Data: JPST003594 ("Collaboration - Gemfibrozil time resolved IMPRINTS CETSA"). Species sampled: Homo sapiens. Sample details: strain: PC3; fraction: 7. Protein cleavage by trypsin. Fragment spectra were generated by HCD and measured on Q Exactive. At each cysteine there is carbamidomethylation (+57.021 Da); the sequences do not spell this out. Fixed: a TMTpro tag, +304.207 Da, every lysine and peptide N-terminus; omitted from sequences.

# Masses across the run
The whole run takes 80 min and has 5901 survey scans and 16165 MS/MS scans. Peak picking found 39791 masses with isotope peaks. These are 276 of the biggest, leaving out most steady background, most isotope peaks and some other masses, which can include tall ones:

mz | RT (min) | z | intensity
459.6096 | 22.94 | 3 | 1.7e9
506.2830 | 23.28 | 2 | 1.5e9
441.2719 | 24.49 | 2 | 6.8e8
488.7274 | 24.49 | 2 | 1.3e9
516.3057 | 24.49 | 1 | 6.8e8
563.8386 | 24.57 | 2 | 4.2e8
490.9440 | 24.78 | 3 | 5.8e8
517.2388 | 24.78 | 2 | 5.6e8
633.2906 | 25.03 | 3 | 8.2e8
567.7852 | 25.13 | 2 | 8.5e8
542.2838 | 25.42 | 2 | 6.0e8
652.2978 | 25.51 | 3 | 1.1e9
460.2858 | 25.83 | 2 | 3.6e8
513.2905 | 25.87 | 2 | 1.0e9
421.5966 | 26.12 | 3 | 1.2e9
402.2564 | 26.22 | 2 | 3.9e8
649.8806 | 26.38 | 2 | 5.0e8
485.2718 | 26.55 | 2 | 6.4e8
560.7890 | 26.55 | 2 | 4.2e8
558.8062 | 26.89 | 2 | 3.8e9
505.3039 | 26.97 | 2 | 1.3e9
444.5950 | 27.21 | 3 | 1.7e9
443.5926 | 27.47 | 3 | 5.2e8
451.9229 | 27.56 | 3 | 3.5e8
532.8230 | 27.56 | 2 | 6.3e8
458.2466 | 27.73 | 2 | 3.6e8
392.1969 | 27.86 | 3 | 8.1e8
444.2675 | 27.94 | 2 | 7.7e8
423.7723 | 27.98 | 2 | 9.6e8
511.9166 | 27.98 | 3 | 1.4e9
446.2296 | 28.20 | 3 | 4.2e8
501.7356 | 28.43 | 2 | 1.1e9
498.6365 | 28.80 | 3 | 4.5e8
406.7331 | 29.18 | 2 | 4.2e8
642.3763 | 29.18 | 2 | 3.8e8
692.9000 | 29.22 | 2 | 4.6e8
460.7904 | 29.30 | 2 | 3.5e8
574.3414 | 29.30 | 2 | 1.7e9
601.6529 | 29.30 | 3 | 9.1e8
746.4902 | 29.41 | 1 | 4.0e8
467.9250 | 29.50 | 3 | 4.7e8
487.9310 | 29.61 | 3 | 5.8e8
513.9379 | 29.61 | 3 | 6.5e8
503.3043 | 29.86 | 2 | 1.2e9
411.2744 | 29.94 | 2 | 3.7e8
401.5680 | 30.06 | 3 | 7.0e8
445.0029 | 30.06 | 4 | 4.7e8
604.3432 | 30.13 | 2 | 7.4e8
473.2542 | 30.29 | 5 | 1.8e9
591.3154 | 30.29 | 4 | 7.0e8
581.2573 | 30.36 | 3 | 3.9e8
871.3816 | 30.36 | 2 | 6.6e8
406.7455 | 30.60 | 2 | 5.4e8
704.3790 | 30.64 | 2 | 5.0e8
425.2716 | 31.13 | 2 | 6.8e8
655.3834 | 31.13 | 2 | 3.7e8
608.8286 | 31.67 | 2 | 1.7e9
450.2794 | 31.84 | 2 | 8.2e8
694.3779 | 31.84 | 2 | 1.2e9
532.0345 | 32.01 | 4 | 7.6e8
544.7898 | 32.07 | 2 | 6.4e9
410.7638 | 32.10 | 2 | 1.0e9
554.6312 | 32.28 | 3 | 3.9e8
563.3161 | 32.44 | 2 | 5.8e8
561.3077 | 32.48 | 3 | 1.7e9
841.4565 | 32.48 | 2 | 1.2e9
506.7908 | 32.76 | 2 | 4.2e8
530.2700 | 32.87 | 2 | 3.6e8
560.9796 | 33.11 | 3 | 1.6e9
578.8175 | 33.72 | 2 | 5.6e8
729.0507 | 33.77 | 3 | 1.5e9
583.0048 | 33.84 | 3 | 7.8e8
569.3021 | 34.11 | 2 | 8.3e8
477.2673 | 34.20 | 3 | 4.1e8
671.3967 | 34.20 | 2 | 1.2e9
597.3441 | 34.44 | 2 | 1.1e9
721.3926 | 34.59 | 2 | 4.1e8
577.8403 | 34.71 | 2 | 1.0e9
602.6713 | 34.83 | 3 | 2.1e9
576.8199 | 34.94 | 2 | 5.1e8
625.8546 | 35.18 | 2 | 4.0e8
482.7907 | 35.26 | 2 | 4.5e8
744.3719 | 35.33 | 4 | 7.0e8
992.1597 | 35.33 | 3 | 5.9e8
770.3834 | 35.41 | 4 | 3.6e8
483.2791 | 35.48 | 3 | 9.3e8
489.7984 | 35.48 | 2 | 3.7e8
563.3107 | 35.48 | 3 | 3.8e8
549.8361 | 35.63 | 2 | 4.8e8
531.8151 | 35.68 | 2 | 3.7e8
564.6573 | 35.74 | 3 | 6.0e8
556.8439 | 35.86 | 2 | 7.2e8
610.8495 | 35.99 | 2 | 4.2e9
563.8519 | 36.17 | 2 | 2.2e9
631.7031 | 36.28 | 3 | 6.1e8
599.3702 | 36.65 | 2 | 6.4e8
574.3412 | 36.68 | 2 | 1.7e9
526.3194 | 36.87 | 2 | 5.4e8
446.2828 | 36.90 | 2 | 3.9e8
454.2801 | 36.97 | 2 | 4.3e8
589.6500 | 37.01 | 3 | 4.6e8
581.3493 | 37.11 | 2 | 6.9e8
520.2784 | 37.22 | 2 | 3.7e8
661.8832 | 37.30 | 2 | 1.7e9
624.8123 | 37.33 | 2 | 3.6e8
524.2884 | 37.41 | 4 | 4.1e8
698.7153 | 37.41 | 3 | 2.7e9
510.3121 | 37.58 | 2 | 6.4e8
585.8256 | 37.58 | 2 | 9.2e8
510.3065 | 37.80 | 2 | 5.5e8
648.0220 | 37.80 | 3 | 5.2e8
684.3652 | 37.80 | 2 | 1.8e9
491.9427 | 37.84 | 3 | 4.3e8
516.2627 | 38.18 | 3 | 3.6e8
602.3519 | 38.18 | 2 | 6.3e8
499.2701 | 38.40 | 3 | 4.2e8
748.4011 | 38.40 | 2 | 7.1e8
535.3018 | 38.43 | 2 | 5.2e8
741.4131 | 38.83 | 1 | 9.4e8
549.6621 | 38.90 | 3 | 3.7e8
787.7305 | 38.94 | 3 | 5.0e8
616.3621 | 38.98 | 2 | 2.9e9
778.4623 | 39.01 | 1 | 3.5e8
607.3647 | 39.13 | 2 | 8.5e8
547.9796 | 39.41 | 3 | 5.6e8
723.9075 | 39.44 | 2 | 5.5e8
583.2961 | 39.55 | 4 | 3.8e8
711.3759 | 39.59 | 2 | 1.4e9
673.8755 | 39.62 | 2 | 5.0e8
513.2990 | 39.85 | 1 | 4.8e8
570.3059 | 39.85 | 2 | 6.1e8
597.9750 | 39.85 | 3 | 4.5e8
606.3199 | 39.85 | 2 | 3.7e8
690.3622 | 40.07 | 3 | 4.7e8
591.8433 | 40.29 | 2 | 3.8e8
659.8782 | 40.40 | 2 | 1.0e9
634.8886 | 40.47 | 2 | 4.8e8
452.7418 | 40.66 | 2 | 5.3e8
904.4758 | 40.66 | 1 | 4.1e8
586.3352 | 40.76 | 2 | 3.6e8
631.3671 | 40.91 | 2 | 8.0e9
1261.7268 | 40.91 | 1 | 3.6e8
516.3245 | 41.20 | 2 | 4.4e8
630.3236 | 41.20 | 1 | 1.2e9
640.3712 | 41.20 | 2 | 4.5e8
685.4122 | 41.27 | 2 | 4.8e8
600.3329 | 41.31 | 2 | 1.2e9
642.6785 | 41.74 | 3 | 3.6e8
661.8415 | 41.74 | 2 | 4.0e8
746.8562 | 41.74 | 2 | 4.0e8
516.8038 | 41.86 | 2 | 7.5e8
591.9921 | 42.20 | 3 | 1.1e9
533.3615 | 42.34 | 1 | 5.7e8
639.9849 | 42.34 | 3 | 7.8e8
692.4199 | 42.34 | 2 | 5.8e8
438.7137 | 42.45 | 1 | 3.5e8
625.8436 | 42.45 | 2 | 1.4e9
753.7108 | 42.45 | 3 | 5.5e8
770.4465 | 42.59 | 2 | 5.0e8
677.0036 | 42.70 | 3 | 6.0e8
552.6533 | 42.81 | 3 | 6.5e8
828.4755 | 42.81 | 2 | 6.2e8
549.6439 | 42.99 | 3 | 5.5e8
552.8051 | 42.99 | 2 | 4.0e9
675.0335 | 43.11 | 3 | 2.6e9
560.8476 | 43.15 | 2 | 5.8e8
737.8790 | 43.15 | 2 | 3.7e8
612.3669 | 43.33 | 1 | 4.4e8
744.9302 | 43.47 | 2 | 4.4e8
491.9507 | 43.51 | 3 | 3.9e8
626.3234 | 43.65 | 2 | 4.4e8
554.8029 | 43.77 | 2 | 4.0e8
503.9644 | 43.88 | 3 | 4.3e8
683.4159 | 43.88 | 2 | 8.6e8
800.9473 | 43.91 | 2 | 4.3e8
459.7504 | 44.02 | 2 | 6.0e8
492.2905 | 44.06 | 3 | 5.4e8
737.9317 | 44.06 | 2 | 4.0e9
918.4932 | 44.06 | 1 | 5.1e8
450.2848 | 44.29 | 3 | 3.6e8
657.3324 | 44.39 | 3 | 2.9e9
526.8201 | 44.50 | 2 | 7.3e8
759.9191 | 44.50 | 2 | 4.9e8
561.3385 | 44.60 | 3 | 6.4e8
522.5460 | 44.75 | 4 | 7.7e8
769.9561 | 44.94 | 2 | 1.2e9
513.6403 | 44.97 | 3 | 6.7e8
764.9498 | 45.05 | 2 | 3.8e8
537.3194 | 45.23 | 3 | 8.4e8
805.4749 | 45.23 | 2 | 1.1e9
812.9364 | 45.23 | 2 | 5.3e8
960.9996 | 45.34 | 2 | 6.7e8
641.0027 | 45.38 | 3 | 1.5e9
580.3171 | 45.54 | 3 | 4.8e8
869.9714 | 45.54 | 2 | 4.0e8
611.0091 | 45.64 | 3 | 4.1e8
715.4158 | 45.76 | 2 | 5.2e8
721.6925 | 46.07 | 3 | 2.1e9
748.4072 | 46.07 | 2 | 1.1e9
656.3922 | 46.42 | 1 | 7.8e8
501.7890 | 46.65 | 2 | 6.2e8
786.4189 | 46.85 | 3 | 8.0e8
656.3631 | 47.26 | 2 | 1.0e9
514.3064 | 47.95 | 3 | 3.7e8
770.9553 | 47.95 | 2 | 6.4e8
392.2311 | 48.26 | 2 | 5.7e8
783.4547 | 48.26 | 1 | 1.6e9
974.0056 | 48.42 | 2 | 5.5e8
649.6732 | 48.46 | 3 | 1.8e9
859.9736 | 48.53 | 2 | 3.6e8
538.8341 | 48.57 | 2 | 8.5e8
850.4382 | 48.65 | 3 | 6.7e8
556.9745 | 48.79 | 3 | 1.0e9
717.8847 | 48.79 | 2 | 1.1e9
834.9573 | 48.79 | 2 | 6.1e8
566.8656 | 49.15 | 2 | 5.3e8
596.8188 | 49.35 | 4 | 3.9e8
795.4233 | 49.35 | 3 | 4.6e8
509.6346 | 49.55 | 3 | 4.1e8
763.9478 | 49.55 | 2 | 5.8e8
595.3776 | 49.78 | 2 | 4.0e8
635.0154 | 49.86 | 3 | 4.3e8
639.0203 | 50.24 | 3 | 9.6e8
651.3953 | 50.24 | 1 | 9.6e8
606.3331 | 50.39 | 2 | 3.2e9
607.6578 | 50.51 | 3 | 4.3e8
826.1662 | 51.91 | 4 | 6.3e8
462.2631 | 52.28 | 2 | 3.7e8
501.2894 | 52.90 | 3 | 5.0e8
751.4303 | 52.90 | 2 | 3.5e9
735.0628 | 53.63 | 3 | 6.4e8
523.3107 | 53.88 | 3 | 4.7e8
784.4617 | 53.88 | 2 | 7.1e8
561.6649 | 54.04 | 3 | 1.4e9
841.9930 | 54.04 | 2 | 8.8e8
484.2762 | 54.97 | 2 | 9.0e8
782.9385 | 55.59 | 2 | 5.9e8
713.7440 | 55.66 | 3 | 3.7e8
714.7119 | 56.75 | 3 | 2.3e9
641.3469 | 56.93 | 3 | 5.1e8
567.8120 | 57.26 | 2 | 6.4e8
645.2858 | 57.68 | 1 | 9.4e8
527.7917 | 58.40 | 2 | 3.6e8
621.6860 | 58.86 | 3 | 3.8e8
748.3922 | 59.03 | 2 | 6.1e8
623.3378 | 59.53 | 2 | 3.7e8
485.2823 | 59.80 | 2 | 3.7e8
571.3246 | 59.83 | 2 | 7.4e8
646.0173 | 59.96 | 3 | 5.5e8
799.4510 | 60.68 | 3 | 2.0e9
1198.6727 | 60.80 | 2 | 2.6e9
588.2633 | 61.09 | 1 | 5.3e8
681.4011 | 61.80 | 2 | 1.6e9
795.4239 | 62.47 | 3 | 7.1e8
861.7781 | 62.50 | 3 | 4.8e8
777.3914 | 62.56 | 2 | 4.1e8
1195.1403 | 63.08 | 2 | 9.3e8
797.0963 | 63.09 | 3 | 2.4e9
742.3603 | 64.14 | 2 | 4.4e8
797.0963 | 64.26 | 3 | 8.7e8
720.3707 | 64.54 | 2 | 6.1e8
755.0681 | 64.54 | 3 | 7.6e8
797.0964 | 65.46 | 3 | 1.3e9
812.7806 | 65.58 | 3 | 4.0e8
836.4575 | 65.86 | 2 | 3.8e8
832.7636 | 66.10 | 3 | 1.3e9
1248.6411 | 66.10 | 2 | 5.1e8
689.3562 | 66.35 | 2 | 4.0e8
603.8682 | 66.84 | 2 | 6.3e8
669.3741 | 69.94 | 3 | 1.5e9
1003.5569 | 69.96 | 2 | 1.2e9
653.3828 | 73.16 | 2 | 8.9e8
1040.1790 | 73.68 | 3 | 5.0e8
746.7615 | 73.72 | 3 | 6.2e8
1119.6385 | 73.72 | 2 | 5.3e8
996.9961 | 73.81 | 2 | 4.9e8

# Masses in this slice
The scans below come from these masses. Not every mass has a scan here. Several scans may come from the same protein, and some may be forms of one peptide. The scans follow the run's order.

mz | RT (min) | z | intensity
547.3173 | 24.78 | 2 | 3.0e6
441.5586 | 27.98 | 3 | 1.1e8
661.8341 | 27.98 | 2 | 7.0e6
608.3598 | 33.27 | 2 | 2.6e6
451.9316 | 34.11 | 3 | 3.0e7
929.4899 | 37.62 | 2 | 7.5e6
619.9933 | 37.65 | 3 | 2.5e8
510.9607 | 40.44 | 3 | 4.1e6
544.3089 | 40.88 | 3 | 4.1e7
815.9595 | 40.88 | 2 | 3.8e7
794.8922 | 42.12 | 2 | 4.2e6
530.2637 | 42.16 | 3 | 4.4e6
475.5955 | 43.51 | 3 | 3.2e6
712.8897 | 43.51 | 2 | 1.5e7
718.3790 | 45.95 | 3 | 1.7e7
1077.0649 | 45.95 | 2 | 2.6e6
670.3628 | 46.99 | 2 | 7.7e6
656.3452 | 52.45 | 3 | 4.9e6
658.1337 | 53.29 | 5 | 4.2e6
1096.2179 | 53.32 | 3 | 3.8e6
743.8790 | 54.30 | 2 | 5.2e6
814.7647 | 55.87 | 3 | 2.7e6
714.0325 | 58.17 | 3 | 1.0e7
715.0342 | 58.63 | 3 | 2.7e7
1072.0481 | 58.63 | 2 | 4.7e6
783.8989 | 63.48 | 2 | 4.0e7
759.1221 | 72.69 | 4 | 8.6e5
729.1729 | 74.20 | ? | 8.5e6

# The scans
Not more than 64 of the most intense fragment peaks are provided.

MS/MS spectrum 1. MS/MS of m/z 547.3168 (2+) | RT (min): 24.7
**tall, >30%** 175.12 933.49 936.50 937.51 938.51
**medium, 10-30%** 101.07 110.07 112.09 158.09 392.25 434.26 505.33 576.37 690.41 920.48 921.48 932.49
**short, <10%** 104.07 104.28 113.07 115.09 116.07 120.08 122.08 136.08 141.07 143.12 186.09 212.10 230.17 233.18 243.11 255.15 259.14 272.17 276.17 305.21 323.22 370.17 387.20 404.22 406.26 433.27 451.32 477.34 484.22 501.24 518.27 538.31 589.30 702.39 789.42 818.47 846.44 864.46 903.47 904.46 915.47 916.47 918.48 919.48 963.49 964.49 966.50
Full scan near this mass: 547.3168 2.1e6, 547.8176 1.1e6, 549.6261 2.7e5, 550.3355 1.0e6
Proposed sequence: SLANQTR 0.99
Fragment assignments: 175.12 y1; 158.09 y1-NH3; 505.33 b2; 576.37 b3; 101.07 Imm-Q; 392.25 b1; 690.41 b4; 112.09 Imm-R-NH3; 305.21 tag ion; 259.14 y2-NH3; 276.17 y2; 501.24 y4-NH3; 702.39 y6; 589.30 y5; 387.20 y3-NH3; 818.47 b5; 404.22 y3; 518.27 y4; 477.34 a2; 538.31 precursor-H2O^2

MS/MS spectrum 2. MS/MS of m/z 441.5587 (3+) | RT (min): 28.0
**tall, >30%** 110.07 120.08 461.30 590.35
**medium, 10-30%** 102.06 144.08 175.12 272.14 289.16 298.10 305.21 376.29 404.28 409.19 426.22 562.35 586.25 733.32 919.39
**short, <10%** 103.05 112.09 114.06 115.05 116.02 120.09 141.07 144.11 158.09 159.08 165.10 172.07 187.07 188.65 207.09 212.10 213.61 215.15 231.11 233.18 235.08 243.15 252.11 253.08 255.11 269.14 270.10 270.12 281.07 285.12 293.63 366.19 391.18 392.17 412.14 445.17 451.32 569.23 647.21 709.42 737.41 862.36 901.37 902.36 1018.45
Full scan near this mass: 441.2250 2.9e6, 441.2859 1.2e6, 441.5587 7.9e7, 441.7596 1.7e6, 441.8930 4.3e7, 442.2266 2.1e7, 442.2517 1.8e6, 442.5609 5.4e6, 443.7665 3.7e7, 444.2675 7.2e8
Proposed sequence: VGEFCHNR 0.99
Fragment assignments: 120.08 Imm-F; 110.07 Imm-H; 461.30 b2; 590.35 b3; 426.22 y3; 586.25 y4; 175.12 y1; 404.28 b1; 289.16 y2; 102.06 Imm-E; 305.21 tag ion; 562.35 a3; 919.39 y7; 733.32 y5; 272.14 y2-NH3; 298.10 internal CH; 376.29 a1; 409.19 y3-NH3; 213.61 y3^2; 252.11 internal HN; 569.23 y4-NH3; 112.09 Imm-R-NH3; 709.42 a4; 187.07 internal GE; 158.09 y1-NH3; 412.14 internal CHN; 293.63 y4^2; 285.12 y4-NH3^2; 737.41 b4; 445.17 internal FCH; 902.36 y7-NH3; 270.10 internal CH-CO; 901.37 y7-H2O; 862.36 y6; 159.08 internal GE-CO

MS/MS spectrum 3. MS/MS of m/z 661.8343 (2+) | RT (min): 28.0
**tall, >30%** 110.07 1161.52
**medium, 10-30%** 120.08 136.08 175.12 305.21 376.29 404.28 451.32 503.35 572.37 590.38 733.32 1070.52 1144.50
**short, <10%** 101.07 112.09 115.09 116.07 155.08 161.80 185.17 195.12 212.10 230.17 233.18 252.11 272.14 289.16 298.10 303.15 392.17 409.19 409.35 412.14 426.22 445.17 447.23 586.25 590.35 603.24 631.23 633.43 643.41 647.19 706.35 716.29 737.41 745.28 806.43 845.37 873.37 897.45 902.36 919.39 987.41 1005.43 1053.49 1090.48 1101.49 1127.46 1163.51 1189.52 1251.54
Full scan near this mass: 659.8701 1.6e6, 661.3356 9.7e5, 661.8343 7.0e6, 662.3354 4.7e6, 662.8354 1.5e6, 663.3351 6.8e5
The same neutral mass as scan 2, in a different charge state and at about the same time. The peaks in common include scan 2's b3, b4, y1, y2, y3, y4, y5 and y7.
Proposed sequence: VGEFCHNR 0.99
Fragment assignments: 110.07 Imm-H; 404.28 b1; 175.12 y1; 305.21 tag ion; 376.29 a1; 733.32 y5; 120.08 Imm-F; 112.09 Imm-R-NH3; 426.22 y3; 919.39 y7; 897.45 b5; 409.19 y3-NH3; 289.16 y2; 272.14 y2-NH3; 590.35 b3; 737.41 b4; 586.25 y4; 902.36 y7-NH3; 445.17 internal FCH; 716.29 y5-NH3; 412.14 internal CHN

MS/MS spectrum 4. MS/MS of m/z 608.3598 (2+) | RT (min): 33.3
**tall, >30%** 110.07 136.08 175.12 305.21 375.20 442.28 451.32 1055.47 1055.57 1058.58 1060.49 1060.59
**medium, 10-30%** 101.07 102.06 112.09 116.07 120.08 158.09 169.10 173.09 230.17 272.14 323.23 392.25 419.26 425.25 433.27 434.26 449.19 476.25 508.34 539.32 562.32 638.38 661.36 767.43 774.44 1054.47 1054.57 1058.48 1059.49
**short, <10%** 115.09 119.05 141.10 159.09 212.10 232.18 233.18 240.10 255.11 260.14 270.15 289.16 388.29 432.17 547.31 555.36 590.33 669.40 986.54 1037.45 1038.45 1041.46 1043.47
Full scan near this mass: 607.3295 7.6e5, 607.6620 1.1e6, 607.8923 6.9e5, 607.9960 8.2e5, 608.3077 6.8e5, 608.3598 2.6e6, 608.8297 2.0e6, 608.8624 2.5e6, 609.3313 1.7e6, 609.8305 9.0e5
Proposed sequence: QNNLPAVR 0.98
Fragment assignments: 175.12 y1; 305.21 tag ion; 442.28 y4; 661.36 b3; 425.25 y4-NH3; 158.09 y1-NH3; 112.09 Imm-R-NH3; 774.44 b4; 101.07 Imm-Q; 433.27 b1; 555.36 y5; 547.31 b2; 669.40 y6

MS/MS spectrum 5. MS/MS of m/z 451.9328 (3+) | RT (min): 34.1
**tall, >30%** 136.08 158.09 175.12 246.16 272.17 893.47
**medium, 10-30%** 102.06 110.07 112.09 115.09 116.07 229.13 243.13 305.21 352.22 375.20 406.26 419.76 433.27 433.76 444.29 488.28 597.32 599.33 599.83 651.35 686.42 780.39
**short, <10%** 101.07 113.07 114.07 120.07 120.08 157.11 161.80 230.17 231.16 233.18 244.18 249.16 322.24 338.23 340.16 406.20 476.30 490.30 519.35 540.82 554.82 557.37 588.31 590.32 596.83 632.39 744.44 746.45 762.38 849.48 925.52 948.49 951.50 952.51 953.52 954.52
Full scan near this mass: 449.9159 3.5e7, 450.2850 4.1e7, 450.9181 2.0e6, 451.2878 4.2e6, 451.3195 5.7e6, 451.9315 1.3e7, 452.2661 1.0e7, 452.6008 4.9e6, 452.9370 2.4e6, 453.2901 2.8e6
Proposed sequence: RIEYIEAR 0.99
Fragment assignments: 246.16 y2; 175.12 y1; 136.08 Imm-Y; 893.47 y7; 158.09 y1-NH3; 651.35 y5; 112.09 Imm-R-NH3; 780.39 y6; 102.06 Imm-E; 352.22 b3^2; 229.13 y2-NH3; 488.28 y4; 375.20 y3; 305.21 tag ion; 686.42 b3-NH3; 243.13 internal IE; 433.76 b4^2; 231.16 b1^2; 762.38 y6-H2O; 557.37 b2-NH3; 406.20 internal IEY; 849.48 b4-NH3; 554.82 b6^2; 157.11 y1-H2O; 490.30 b5^2

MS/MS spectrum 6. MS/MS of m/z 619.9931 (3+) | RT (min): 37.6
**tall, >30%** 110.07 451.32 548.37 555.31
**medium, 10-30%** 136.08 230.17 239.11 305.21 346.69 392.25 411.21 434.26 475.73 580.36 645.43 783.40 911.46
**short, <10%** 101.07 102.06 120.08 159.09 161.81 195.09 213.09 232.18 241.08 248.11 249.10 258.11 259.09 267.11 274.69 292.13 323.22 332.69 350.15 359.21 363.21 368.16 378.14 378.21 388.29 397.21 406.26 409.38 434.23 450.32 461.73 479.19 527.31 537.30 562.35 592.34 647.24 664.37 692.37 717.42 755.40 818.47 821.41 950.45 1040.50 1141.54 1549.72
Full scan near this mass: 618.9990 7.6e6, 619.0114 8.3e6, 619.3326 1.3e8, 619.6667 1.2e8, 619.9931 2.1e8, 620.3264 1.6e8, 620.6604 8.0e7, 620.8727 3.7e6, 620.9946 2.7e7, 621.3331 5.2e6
Proposed sequence: EWYQETHEK 0.99
Fragment assignments: 110.07 Imm-H; 451.32 y1; 136.08 Imm-Y; 434.26 b1; 580.36 y2; 783.40 b3; 305.21 tag ion; 911.46 b4; 239.11 internal TH; 717.42 y3; 592.34 a2; 102.06 Imm-E; 101.07 Imm-Q; 159.09 Imm-W; 267.11 internal HE; 1040.50 b5; 755.40 a3; 359.21 y3^2; 818.47 y4; 562.35 y2-H2O; 258.11 internal QE; 249.10 internal HE-H2O; 406.26 a1; 292.13 internal YQ; 1141.54 b6; 368.16 internal ETH; 350.15 internal WY
Apparently also in the isolation window: SYHEEFNPPK, charge 3, m/z 619.33; its peaks: 548.37 y2; 555.31 b2; 645.43 y3; 692.37 b3; 821.41 b4; 950.45 b5

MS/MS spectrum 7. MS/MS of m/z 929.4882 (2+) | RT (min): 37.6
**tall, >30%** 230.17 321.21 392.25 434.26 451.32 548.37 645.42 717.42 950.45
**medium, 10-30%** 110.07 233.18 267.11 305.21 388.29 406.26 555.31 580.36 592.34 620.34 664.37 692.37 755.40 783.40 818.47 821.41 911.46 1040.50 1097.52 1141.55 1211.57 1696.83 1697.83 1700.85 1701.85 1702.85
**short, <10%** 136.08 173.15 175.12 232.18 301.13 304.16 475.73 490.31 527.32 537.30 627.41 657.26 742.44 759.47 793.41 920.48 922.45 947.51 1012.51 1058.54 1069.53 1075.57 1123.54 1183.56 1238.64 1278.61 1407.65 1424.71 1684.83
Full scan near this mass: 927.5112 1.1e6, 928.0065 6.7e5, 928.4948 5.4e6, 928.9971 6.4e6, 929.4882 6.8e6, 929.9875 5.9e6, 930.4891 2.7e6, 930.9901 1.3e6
The same neutral mass as scan 6, in a different charge state and at about the same time. The peaks in common include that scan's b3, b4, b5, b6, y1, y2, y3 and y4.
Proposed sequence: EWYQETHEK 0.99
Fragment assignments: 451.32 y1; 434.26 b1; 717.42 y3; 305.21 tag ion; 580.36 y2; 620.34 b2; 818.47 y4; 110.07 Imm-H; 1040.50 b5; 783.40 b3; 911.46 b4; 1141.55 b6; 406.26 a1; 267.11 internal HE; 592.34 a2; 755.40 a3; 1407.65 b8; 947.51 y5; 1278.61 b7; 1238.64 y7; 1123.54 b6-H2O; 1075.57 y6; 1424.71 y8; 1058.54 y6-NH3; 920.48 precursor-H2O^2; 1012.51 a5; 136.08 Imm-Y

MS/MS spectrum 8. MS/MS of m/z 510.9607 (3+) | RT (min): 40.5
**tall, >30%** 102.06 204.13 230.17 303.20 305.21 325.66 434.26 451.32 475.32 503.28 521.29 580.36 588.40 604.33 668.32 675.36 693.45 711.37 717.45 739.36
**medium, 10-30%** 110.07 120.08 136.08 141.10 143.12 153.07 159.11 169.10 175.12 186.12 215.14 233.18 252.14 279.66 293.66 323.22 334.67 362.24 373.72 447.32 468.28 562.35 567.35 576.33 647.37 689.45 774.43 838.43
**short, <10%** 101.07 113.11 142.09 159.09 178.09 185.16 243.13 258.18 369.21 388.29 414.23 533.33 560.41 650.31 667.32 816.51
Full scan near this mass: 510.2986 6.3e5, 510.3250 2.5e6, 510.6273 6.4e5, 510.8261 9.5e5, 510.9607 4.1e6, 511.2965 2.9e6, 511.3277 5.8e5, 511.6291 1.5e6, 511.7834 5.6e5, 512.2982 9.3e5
Proposed sequence: ESM[Oxidation]AVLEK 0.99
Fragment assignments: 451.32 y1; 668.32 b3; 739.36 b4; 503.28 b2-H2O; 580.36 y2; 521.29 b2; 693.45 y3; 434.26 b1; 675.36 b4-CH4SO; 305.21 tag ion; 102.06 Imm-E; 711.37 a4; 604.33 b3-CH4SO; 562.35 y2-H2O; 838.43 b5; 774.43 b5-CH4SO; 650.31 b3-H2O

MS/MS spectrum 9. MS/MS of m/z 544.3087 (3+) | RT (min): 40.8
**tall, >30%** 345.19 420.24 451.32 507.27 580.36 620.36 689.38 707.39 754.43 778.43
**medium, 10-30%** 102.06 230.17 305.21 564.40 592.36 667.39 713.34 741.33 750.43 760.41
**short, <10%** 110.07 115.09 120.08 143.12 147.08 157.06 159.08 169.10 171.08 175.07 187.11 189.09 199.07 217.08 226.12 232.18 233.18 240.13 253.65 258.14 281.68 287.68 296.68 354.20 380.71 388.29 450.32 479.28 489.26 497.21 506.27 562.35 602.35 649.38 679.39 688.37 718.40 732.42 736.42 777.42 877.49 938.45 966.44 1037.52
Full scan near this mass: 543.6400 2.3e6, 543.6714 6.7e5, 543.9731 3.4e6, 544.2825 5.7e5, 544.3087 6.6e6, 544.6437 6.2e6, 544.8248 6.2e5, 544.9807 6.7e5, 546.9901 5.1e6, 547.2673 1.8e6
Proposed sequence: DSISAVSSEK 0.99
Fragment assignments: 451.32 y1; 689.38 b4-H2O; 507.27 b2; 778.43 b5; 707.39 b4; 620.36 b3; 754.43 y4; 580.36 y2; 420.24 b1; 667.39 y3; 760.41 b5-H2O; 305.21 tag ion; 592.36 a3; 750.43 a5; 102.06 Imm-E; 562.35 y2-H2O; 147.08 internal SS-CO; 489.26 b2-H2O; 189.09 internal SE-CO; 281.68 y2-H2O^2; 187.11 internal VS; 479.28 a2; 175.07 internal SS; 159.08 internal SA; 679.39 a4; 157.06 internal SS-H2O; 217.08 internal SE; 602.35 b3-H2O; 736.42 y4-H2O; 258.14 internal SAV; 877.49 b6; 199.07 internal SE-H2O; 169.10 internal VS-H2O; 649.38 y3-H2O; 240.13 internal SAV-H2O

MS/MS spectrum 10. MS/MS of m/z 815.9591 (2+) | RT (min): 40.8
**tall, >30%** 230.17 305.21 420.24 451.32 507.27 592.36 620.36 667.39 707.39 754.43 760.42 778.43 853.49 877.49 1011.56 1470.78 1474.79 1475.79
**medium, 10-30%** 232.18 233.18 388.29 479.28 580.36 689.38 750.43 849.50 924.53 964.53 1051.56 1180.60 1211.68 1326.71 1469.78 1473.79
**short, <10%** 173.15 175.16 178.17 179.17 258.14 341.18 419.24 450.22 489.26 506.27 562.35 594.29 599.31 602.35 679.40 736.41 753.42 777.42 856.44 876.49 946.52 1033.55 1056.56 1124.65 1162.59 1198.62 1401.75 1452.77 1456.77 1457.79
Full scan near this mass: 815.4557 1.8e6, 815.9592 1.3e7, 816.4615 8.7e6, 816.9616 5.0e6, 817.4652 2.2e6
The same neutral mass as scan 9, at another charge and at about the same time. The peaks in common include scan 9's b3, b4, b5, b6, y1, y2, y3 and y4.
Proposed sequence: DSISAVSSEK 0.99
Fragment assignments: 420.24 b1; 778.43 b5; 754.43 y4; 507.27 b2; 877.49 b6; 451.32 y1; 707.39 b4; 620.36 b3; 592.36 a3; 667.39 y3; 305.21 tag ion; 1011.56 y7; 760.42 b5-H2O; 853.49 y5; 580.36 y2; 964.53 b7; 924.53 y6; 689.38 b4-H2O; 750.43 a5; 1211.68 y9; 479.28 a2; 849.50 a6; 1180.60 b9; 1051.56 b8; 946.52 b7-H2O; 602.35 b3-H2O; 1033.55 b8-H2O; 679.40 a4; 489.26 b2-H2O; 1162.59 b9-H2O; 258.14 internal SAV; 736.41 y4-H2O; 1124.65 y8; 562.35 y2-H2O

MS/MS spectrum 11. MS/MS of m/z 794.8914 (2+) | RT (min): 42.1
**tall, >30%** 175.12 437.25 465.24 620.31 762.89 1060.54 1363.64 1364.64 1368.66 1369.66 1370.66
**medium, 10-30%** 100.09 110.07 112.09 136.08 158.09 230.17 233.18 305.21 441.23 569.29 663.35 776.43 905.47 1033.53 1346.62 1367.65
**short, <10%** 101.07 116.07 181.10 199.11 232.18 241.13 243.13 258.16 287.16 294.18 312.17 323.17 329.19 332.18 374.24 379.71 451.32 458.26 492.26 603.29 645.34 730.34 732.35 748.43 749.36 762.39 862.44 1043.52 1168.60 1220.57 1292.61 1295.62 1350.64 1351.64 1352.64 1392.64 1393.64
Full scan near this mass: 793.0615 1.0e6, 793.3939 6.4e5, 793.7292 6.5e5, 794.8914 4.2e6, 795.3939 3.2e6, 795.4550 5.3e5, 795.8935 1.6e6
Proposed sequence: CPTLEQYAM[Oxidation]R 0.99
Fragment assignments: 762.89 precursor-CH4SO^2; 465.24 b1; 1060.54 y9-CH4SO; 175.12 y1; 620.31 y5-CH4SO; 437.25 a1; 905.47 b5; 305.21 tag ion; 663.35 b3; 136.08 Imm-Y; 776.43 b4; 1033.53 b6; 441.23 internal PTLE; 569.29 internal PTLEQ; 158.09 y1-NH3; 112.09 Imm-R-NH3; 862.44 y7-CH4SO; 749.36 y6-CH4SO; 492.26 y4-CH4SO; 732.35 internal PTLEQY; 329.19 y3-CH4SO; 258.16 y2-CH4SO; 748.43 a4; 101.07 Imm-Q; 645.34 b3-H2O

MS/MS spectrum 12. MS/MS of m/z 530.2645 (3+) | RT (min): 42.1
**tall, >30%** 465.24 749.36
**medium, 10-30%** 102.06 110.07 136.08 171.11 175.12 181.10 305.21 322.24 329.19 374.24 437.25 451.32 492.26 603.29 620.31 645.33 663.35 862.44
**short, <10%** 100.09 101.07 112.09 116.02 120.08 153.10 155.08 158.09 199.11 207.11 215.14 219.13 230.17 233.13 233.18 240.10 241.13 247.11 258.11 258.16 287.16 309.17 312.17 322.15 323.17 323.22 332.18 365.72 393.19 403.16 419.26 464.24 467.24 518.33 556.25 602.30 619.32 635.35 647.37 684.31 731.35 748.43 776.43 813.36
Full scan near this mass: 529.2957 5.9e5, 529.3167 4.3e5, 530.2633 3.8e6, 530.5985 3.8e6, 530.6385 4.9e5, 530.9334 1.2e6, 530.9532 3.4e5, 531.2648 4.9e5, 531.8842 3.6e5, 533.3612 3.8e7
The same neutral mass as scan 11, at another charge and at about the same time. The peaks in common include scan 11's b1, b3, b4 and y1.
Proposed sequence: CPTLEQYAM[Oxidation]R 0.99
Fragment assignments: 465.24 b1; 749.36 y6-CH4SO; 136.08 Imm-Y; 620.31 y5-CH4SO; 645.33 b3-H2O; 492.26 y4-CH4SO; 175.12 y1; 663.35 b3; 437.25 a1; 305.21 tag ion; 329.19 y3-CH4SO; 862.44 y7-CH4SO; 102.06 Imm-E; 393.19 y3; 101.07 Imm-Q; 158.09 y1-NH3; 556.25 y4; 635.35 a3; 258.16 y2-CH4SO; 684.31 y5; 776.43 b4; 813.36 y6; 322.15 y2; 748.43 a4; 112.09 Imm-R-NH3

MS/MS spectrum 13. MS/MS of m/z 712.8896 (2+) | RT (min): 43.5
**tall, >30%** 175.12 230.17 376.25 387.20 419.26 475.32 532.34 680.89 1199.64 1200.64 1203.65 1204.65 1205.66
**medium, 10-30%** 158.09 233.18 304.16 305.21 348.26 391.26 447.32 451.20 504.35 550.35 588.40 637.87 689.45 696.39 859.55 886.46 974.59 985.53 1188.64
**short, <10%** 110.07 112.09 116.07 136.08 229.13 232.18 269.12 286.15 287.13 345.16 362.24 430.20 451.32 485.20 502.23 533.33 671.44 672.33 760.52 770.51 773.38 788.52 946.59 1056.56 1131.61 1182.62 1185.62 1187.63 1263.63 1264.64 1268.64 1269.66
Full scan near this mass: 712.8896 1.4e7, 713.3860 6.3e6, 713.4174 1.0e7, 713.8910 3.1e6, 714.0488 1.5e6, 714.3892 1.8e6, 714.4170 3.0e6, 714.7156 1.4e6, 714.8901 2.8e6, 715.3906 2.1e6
Proposed sequence: AVLTVADM[Oxidation]ER 0.99
Fragment assignments: 680.89 precursor-CH4SO^2; 387.20 y3-CH4SO; 175.12 y1; 376.25 b1; 475.32 b2; 305.21 tag ion; 689.45 b4; 588.40 b3; 451.20 y3; 974.59 b7; 348.26 a1; 886.46 y8-CH4SO; 304.16 y2; 985.53 y9-CH4SO; 859.55 b6; 447.32 a2; 158.09 y1-NH3; 760.52 a5; 773.38 y7-CH4SO; 788.52 b5; 112.09 Imm-R-NH3; 671.44 b4-H2O; 286.15 y2-H2O; 287.13 y2-NH3; 672.33 y6-CH4SO; 946.59 a7; 502.23 y4-CH4SO; 770.51 b5-H2O

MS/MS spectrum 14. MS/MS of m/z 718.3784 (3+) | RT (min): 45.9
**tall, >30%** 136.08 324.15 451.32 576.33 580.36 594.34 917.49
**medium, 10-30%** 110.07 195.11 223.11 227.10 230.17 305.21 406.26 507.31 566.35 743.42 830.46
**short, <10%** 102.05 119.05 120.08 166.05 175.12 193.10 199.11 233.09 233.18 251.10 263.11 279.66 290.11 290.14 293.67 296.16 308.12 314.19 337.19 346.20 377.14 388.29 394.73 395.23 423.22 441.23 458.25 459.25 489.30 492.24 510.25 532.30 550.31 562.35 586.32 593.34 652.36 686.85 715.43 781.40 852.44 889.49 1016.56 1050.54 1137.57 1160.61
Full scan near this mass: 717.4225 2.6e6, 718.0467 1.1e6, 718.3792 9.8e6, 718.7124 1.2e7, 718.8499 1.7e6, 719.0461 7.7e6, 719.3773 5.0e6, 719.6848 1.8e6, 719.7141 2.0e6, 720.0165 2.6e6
Proposed sequence: TTSPPEVSGYSYEK 0.99
Fragment assignments: 594.34 b3; 136.08 Imm-Y; 451.32 y1; 576.33 b3-H2O; 580.36 y2; 917.49 b6; 324.15 internal PPE; 830.46 y4; 743.42 y3; 507.31 b2; 223.11 internal YS-CO; 406.26 b1; 305.21 tag ion; 566.35 a3; 227.10 internal PE; 195.11 internal PP; 423.22 internal PPEV; 251.10 internal YS; 562.35 y2-H2O; 889.49 a6; 489.30 b2-H2O; 1016.56 b7; 1160.61 b9; 199.11 internal PE-CO; 308.12 internal SGY; 1137.57 y7; 102.05 Imm-E; 510.25 internal PPEVS; 290.11 internal SGY-H2O; 233.09 internal YS-H2O; 1050.54 y6

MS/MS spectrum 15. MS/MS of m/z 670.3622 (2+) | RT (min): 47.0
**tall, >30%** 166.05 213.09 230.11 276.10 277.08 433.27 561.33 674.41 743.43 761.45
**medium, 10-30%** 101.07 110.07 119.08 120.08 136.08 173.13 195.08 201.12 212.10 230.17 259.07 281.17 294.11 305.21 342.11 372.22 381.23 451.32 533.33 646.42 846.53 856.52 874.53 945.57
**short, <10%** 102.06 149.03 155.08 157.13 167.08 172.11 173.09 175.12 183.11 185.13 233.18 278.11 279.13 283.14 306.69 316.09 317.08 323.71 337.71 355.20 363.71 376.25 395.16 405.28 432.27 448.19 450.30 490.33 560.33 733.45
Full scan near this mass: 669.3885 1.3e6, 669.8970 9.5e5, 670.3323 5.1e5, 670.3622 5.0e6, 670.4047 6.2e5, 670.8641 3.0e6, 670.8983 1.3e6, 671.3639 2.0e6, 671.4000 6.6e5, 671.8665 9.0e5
Proposed sequence: QQISLATQM[Oxidation] 0.99
Fragment assignments: 561.33 b2; 761.45 b4; 433.27 b1; 166.05 y1; 743.43 b4-H2O; 674.41 b3; 277.08 y2-NH3; 276.10 y2-H2O; 230.11 y2-CH4SO; 874.53 b5; 101.07 Imm-Q; 305.21 tag ion; 646.42 a3; 856.52 b5-H2O; 294.11 y2; 945.57 b6; 533.33 a2; 846.53 a5; 173.13 internal IS-CO; 201.12 internal IS; 395.16 y3; 185.13 internal LA; 733.45 a4; 405.28 a1; 155.08 internal AT-H2O; 173.09 internal AT; 448.19 y4-H2O; 183.11 internal IS-H2O; 102.06 y1-CH4SO; 157.13 internal LA-CO

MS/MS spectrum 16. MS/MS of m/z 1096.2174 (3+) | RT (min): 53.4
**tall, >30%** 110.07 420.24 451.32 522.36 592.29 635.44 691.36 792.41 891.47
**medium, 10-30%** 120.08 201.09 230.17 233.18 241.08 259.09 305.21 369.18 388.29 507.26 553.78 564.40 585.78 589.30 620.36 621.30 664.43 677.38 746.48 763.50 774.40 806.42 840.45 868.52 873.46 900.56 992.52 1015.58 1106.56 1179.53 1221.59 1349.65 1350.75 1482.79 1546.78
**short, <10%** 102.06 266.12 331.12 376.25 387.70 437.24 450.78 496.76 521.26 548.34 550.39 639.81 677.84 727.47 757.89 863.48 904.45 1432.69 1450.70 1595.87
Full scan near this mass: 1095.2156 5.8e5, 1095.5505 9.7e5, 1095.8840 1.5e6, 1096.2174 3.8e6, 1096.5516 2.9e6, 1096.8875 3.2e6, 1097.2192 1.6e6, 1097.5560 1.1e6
Proposed sequence: DGDVTVTNDGATILSM[Oxidation]M[Oxidation]DVDHQIAK 0.99
Fragment assignments: 451.32 y1; 592.29 b3; 522.36 y2; 891.47 b6; 792.41 b5; 635.44 y3; 691.36 b4; 110.07 Imm-H; 420.24 b1; 763.50 y4; 900.56 y5; 774.40 b5-H2O; 305.21 tag ion; 1221.59 b9; 992.52 b7; 873.46 b6-H2O; 1015.58 y6; 1106.56 b8; 746.48 y4-NH3; 1546.78 y11-CH4SO; 1349.65 b11; 1450.70 b12; 266.12 internal HQ; 450.78 y5^2; 863.48 a6; 1432.69 b12-H2O; 331.12 internal TND

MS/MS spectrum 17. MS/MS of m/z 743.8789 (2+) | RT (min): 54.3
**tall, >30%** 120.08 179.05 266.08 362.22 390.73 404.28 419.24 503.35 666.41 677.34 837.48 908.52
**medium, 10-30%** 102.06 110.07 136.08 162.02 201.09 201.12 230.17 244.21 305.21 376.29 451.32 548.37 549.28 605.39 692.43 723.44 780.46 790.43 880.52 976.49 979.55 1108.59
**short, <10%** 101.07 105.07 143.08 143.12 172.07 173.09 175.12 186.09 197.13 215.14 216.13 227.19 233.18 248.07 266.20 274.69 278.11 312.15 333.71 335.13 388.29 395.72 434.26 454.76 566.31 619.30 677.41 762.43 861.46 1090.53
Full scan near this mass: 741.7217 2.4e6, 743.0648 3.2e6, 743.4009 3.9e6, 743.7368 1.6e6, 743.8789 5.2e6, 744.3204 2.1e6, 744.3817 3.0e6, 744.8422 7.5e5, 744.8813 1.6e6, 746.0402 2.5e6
Proposed sequence: VVYGGGAAEISC 0.99
Fragment assignments: 179.05 y1; 266.08 y2; 837.48 b6; 404.28 b1; 503.35 b2; 908.52 b7; 666.41 b3; 1108.59 b9; 979.55 b8; 201.09 internal AE; 376.29 a1; 305.21 tag ion; 136.08 Imm-Y; 723.44 b4; 102.06 Imm-E; 880.52 a7; 780.46 b5; 201.12 internal IS; 248.07 y2-H2O; 186.09 internal GGA; 172.07 internal GGG; 335.13 internal YGGG; 278.11 internal YGG; 173.09 internal AE-CO; 143.08 internal AA

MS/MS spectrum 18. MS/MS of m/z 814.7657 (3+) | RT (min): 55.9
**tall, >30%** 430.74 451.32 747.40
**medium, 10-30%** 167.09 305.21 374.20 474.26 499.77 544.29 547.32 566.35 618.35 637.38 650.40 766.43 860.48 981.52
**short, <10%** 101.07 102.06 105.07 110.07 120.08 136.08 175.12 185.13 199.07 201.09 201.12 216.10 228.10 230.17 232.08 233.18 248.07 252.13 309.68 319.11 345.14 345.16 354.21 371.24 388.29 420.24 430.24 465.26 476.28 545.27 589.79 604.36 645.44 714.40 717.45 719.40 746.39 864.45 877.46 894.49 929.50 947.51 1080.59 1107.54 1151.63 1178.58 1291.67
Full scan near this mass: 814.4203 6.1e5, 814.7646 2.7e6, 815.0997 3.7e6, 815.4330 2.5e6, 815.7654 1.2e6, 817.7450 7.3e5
Proposed sequence: GGGAAEISCALAVSQEADK 0.99
Fragment assignments: 747.40 b6; 451.32 y1; 618.35 b5; 637.38 y3; 860.48 b7; 547.32 b4; 566.35 y2; 981.52 y6; 766.43 y4; 305.21 tag ion; 102.06 Imm-E; 947.51 b8; 216.10 internal SQ; 929.50 b8-H2O; 1178.58 b10; 319.11 internal SCA; 1080.59 y7; 185.13 internal AL; 201.09 internal AE; 101.07 Imm-Q; 894.49 y5; 877.46 y5-NH3; 345.16 internal CAL; 1107.54 b9; 232.08 internal CA; 1151.63 y8; 719.40 a6; 201.12 internal IS; 476.28 b3; 248.07 internal SC; 1291.67 b11; 345.14 internal SQE

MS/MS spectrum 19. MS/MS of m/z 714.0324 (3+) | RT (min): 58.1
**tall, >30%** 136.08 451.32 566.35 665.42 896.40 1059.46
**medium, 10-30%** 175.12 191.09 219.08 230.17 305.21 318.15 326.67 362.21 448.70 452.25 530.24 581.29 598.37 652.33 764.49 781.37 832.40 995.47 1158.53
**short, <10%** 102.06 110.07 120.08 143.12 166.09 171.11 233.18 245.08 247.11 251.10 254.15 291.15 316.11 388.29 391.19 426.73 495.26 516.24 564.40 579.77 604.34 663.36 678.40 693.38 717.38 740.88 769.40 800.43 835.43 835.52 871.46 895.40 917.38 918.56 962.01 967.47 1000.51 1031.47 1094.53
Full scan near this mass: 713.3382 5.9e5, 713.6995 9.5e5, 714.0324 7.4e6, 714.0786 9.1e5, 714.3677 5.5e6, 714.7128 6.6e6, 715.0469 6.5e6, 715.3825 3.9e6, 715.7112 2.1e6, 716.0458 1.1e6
Proposed sequence: M[Oxidation]EAEDYVM[Oxidation]AVVDK 0.99
Fragment assignments: 896.40 b5; 136.08 Imm-Y; 665.42 y3; 566.35 y2; 451.32 y1; 1059.46 b6; 832.40 b5-CH4SO; 581.29 b2; 652.33 b3; 781.37 b4; 219.08 internal M[Oxidation]A; 764.49 y4; 1158.53 b7; 318.15 internal VM[Oxidation]A; 191.09 internal M[Oxidation]A-CO; 995.47 b6-CH4SO; 305.21 tag ion; 452.25 b1; 835.52 y5; 247.11 internal VM[Oxidation]; 102.06 Imm-E; 245.08 internal ED; 1031.47 a6; 1094.53 b7-CH4SO; 143.12 internal AV-CO; 918.56 y6-CH4SO; 717.38 b4-CH4SO; 171.11 internal AV; 316.11 internal AED

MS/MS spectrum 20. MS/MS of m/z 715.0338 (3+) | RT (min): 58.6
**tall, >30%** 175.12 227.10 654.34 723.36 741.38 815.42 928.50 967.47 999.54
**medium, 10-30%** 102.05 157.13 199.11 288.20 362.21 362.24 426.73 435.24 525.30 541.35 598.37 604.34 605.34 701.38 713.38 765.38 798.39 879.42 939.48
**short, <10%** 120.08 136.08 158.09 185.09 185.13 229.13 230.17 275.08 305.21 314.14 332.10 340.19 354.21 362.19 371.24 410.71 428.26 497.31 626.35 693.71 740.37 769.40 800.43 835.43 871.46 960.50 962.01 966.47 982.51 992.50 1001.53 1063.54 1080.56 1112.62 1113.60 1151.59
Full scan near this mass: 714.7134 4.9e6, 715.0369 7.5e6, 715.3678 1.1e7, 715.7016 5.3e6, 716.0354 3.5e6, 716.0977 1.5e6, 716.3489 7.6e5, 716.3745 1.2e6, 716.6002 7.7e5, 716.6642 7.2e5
Proposed sequence: GYESPEIALNCGIM[Oxidation]LR 0.99
Fragment assignments: 741.38 b4; 967.47 b6; 654.34 b3; 815.42 y7-CH4SO; 227.10 internal PE; 723.36 b4-H2O; 175.12 y1; 928.50 y8-CH4SO; 999.54 y9-CH4SO; 525.30 b2; 701.38 y6-CH4SO; 541.35 y5-CH4SO; 199.11 internal PE-CO; 605.34 y5; 939.48 a6; 879.42 y7; 362.24 b1; 713.38 a4; 288.20 y2; 157.13 internal IA-CO; 765.38 y6; 435.24 y3; 102.05 Imm-E; 992.50 y8; 275.08 internal NC; 626.35 a3; 340.19 internal PEI; 371.24 y3-CH4SO; 1112.62 y10-CH4SO; 497.31 a2; 158.09 y1-NH3; 136.08 Imm-Y; 185.13 internal IA; 1063.54 y9; 1080.56 b7; 305.21 tag ion; 332.10 internal NCG; 314.14 internal ESP; 1151.59 b8; 185.09 internal SP

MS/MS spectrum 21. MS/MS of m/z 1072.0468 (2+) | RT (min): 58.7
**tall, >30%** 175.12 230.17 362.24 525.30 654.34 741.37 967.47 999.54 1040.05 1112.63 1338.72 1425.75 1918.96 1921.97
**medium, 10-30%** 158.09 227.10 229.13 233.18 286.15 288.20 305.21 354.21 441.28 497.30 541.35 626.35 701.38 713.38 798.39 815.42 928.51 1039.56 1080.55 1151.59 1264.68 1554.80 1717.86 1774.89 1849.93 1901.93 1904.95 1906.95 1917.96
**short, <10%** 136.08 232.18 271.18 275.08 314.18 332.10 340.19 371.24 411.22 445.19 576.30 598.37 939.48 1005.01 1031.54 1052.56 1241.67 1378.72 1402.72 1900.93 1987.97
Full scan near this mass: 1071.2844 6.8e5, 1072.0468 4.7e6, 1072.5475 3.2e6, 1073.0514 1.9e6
The same neutral mass as scan 20, in a different charge state and at about the same time. Recurring here: scan 20's b2, b3, b4, b6, b7, b8, y1 and y2.
Proposed sequence: GYESPEIALNCGIM[Oxidation]LR 0.99
Fragment assignments: 1040.05 precursor-CH4SO^2; 1338.72 y12-CH4SO; 654.34 b3; 741.37 b4; 1425.75 y13-CH4SO; 362.24 b1; 175.12 y1; 967.47 b6; 1112.63 y10-CH4SO; 525.30 b2; 999.54 y9-CH4SO; 497.30 a2; 1151.59 b8; 1080.55 b7; 626.35 a3; 815.42 y7-CH4SO; 305.21 tag ion; 288.20 y2; 1554.80 y14-CH4SO; 713.38 a4; 928.51 y8-CH4SO; 541.35 y5-CH4SO; 701.38 y6-CH4SO; 1264.68 b9; 1717.86 y15-CH4SO; 158.09 y1-NH3; 1052.56 a7; 340.19 internal PEI; 411.22 internal PEIA; 939.48 a6; 371.24 y3-CH4SO; 136.08 Imm-Y; 1378.72 b10; 1402.72 y12; 332.10 internal NCG; 445.19 internal LNCG; 1241.67 y11-CH4SO; 271.18 y2-NH3

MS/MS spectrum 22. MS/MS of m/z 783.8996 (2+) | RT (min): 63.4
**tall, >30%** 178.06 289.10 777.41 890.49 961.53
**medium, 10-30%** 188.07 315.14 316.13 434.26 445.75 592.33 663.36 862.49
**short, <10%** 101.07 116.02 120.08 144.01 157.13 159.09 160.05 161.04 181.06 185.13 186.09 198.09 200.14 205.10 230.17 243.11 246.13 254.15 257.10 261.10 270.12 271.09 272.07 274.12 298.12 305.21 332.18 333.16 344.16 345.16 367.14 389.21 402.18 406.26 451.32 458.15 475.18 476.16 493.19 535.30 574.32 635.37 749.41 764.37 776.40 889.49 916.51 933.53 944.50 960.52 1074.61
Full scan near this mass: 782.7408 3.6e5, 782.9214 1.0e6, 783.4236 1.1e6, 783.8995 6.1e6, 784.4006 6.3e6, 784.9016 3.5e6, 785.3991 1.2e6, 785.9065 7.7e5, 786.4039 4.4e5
Proposed sequence: ETGANLAICQW 0.99
Fragment assignments: 777.41 b5; 961.53 b7; 890.49 b6; 289.10 internal CQ; 315.14 y2-H2O; 663.36 b4; 434.26 b1; 592.33 b3; 316.13 y2-NH3; 862.49 a6; 535.30 b2; 476.16 y3-NH3; 205.10 y1; 749.41 a5; 101.07 Imm-Q; 635.37 a4; 159.09 Imm-W; 274.12 internal IC; 1074.61 b8; 333.16 y2; 944.50 b7-NH3; 493.19 y3; 157.13 internal LA-CO; 933.53 a7; 475.18 y3-H2O; 186.09 internal AN; 305.21 tag ion; 406.26 a1; 574.32 b3-H2O; 246.13 internal IC-CO; 402.18 internal ICQ; 185.13 internal LA; 261.10 internal CQ-CO; 345.16 internal AIC; 243.11 internal GAN; 344.16 internal TGAN

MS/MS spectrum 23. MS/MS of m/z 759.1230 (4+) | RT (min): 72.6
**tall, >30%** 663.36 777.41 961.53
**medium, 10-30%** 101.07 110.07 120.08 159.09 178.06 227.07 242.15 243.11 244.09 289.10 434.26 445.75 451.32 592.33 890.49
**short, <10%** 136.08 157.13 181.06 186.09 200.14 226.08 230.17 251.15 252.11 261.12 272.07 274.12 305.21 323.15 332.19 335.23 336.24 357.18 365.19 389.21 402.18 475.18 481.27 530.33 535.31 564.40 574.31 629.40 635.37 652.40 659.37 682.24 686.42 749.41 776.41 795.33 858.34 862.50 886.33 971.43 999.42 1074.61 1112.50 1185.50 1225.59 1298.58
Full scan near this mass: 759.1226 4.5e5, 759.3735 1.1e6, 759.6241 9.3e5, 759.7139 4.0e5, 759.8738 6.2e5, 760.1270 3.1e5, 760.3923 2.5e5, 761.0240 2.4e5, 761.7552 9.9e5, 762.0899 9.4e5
Relative to scan 22, the neutral mass is about 1466.68 Da heavier. The peaks in common include scan 22's b1, b2, b3, b4, b5, b6, b7 and b8.
Proposed sequence: ETGANLAICQWGFDDEANHLLLQN 0.90
Fragment assignments: 777.41 b5; 663.36 b4; 961.53 b7; 592.33 b3; 243.11 y2-H2O; 289.10 internal CQ; 890.49 b6; 120.08 Imm-F; 110.07 Imm-H; 159.09 Imm-W; 434.26 b1; 101.07 Imm-Q; 244.09 y2-NH3; 242.15 internal LQ; 1074.61 b8; 535.31 b2; 261.12 y2; 749.41 a5; 186.09 internal AN; 274.12 internal IC; 305.21 tag ion; 323.15 internal ANH; 862.50 a6; 574.31 b3-H2O; 635.37 a4; 252.11 internal NH; 251.15 internal HL; 402.18 internal ICQ; 365.19 internal NHL; 971.43 y16-H2O^2; 475.18 internal CQW; 357.18 y3-NH3

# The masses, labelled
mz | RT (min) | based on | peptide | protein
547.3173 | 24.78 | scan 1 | SLANQTR | ZDHHC5
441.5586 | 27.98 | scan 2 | VGEFCHNR | UBA1
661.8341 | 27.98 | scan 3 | VGEFCHNR | UBA1
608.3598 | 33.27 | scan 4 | QNNLPAVR | CCT5
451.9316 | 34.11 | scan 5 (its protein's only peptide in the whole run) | RIEYIEAR | BRK1 (rests on one peptide)
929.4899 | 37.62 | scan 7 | EWYQETHEK | MAP1B
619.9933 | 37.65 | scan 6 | EWYQETHEK | MAP1B
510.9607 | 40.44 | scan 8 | ESM[Oxidation]AVLEK | CAB39
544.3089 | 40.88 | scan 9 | DSISAVSSEK | MAP1B
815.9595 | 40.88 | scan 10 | DSISAVSSEK | MAP1B
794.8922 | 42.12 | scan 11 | CPTLEQYAM[Oxidation]R | CCT5
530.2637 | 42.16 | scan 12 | CPTLEQYAM[Oxidation]R | CCT5
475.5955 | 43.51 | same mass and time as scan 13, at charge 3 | AVLTVADM[Oxidation]ER | CCT5
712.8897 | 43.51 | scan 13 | AVLTVADM[Oxidation]ER | CCT5
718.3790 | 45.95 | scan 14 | TTSPPEVSGYSYEK | MAP1B
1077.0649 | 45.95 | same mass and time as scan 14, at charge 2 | TTSPPEVSGYSYEK | MAP1B
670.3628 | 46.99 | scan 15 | QQISLATQM[Oxidation] | CCT5
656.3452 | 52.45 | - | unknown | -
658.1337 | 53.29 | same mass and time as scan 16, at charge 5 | DGDVTVTNDGATILSM[Oxidation]M[Oxidation]DVDHQIAK | CCT5
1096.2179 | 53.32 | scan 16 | DGDVTVTNDGATILSM[Oxidation]M[Oxidation]DVDHQIAK | CCT5
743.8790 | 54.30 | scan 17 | VVYGGGAAEISC | CCT5
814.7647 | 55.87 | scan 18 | GGGAAEISCALAVSQEADK | CCT5
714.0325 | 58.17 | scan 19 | M[Oxidation]EAEDYVM[Oxidation]AVVDK | MAP1B
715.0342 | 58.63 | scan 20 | GYESPEIALNCGIM[Oxidation]LR | CAB39
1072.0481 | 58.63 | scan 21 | GYESPEIALNCGIM[Oxidation]LR | CAB39
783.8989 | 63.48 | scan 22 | ETGANLAICQW | CCT5
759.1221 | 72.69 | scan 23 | ETGANLAICQWGFDDEANHLLLQN | CCT5
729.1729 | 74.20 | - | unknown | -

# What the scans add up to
- Scans 4, 11, 12, 13, 15, 16, 17, 18, 22 and 23: 9 peptides of T-complex protein 1 subunit epsilon (CCT5, P48643). These scans cover residues 65-89, 192-201, 294-323, 418-449 and 515-523 of its 541 residues.
- Scans 6, 7, 9, 10, 14 and 19: 4 peptides of Microtubule-associated protein 1B (MAP1B, P46821). These scans cover residues 1039-1051, 1241-1250, 1963-1976 and 2431-2439 of its 2468 residues.
- Scans 8, 20 and 21: 2 peptides of Calcium-binding protein 39 (CAB39, Q9Y376). These scans cover residues 21-28 and 133-148 of its 341 residues.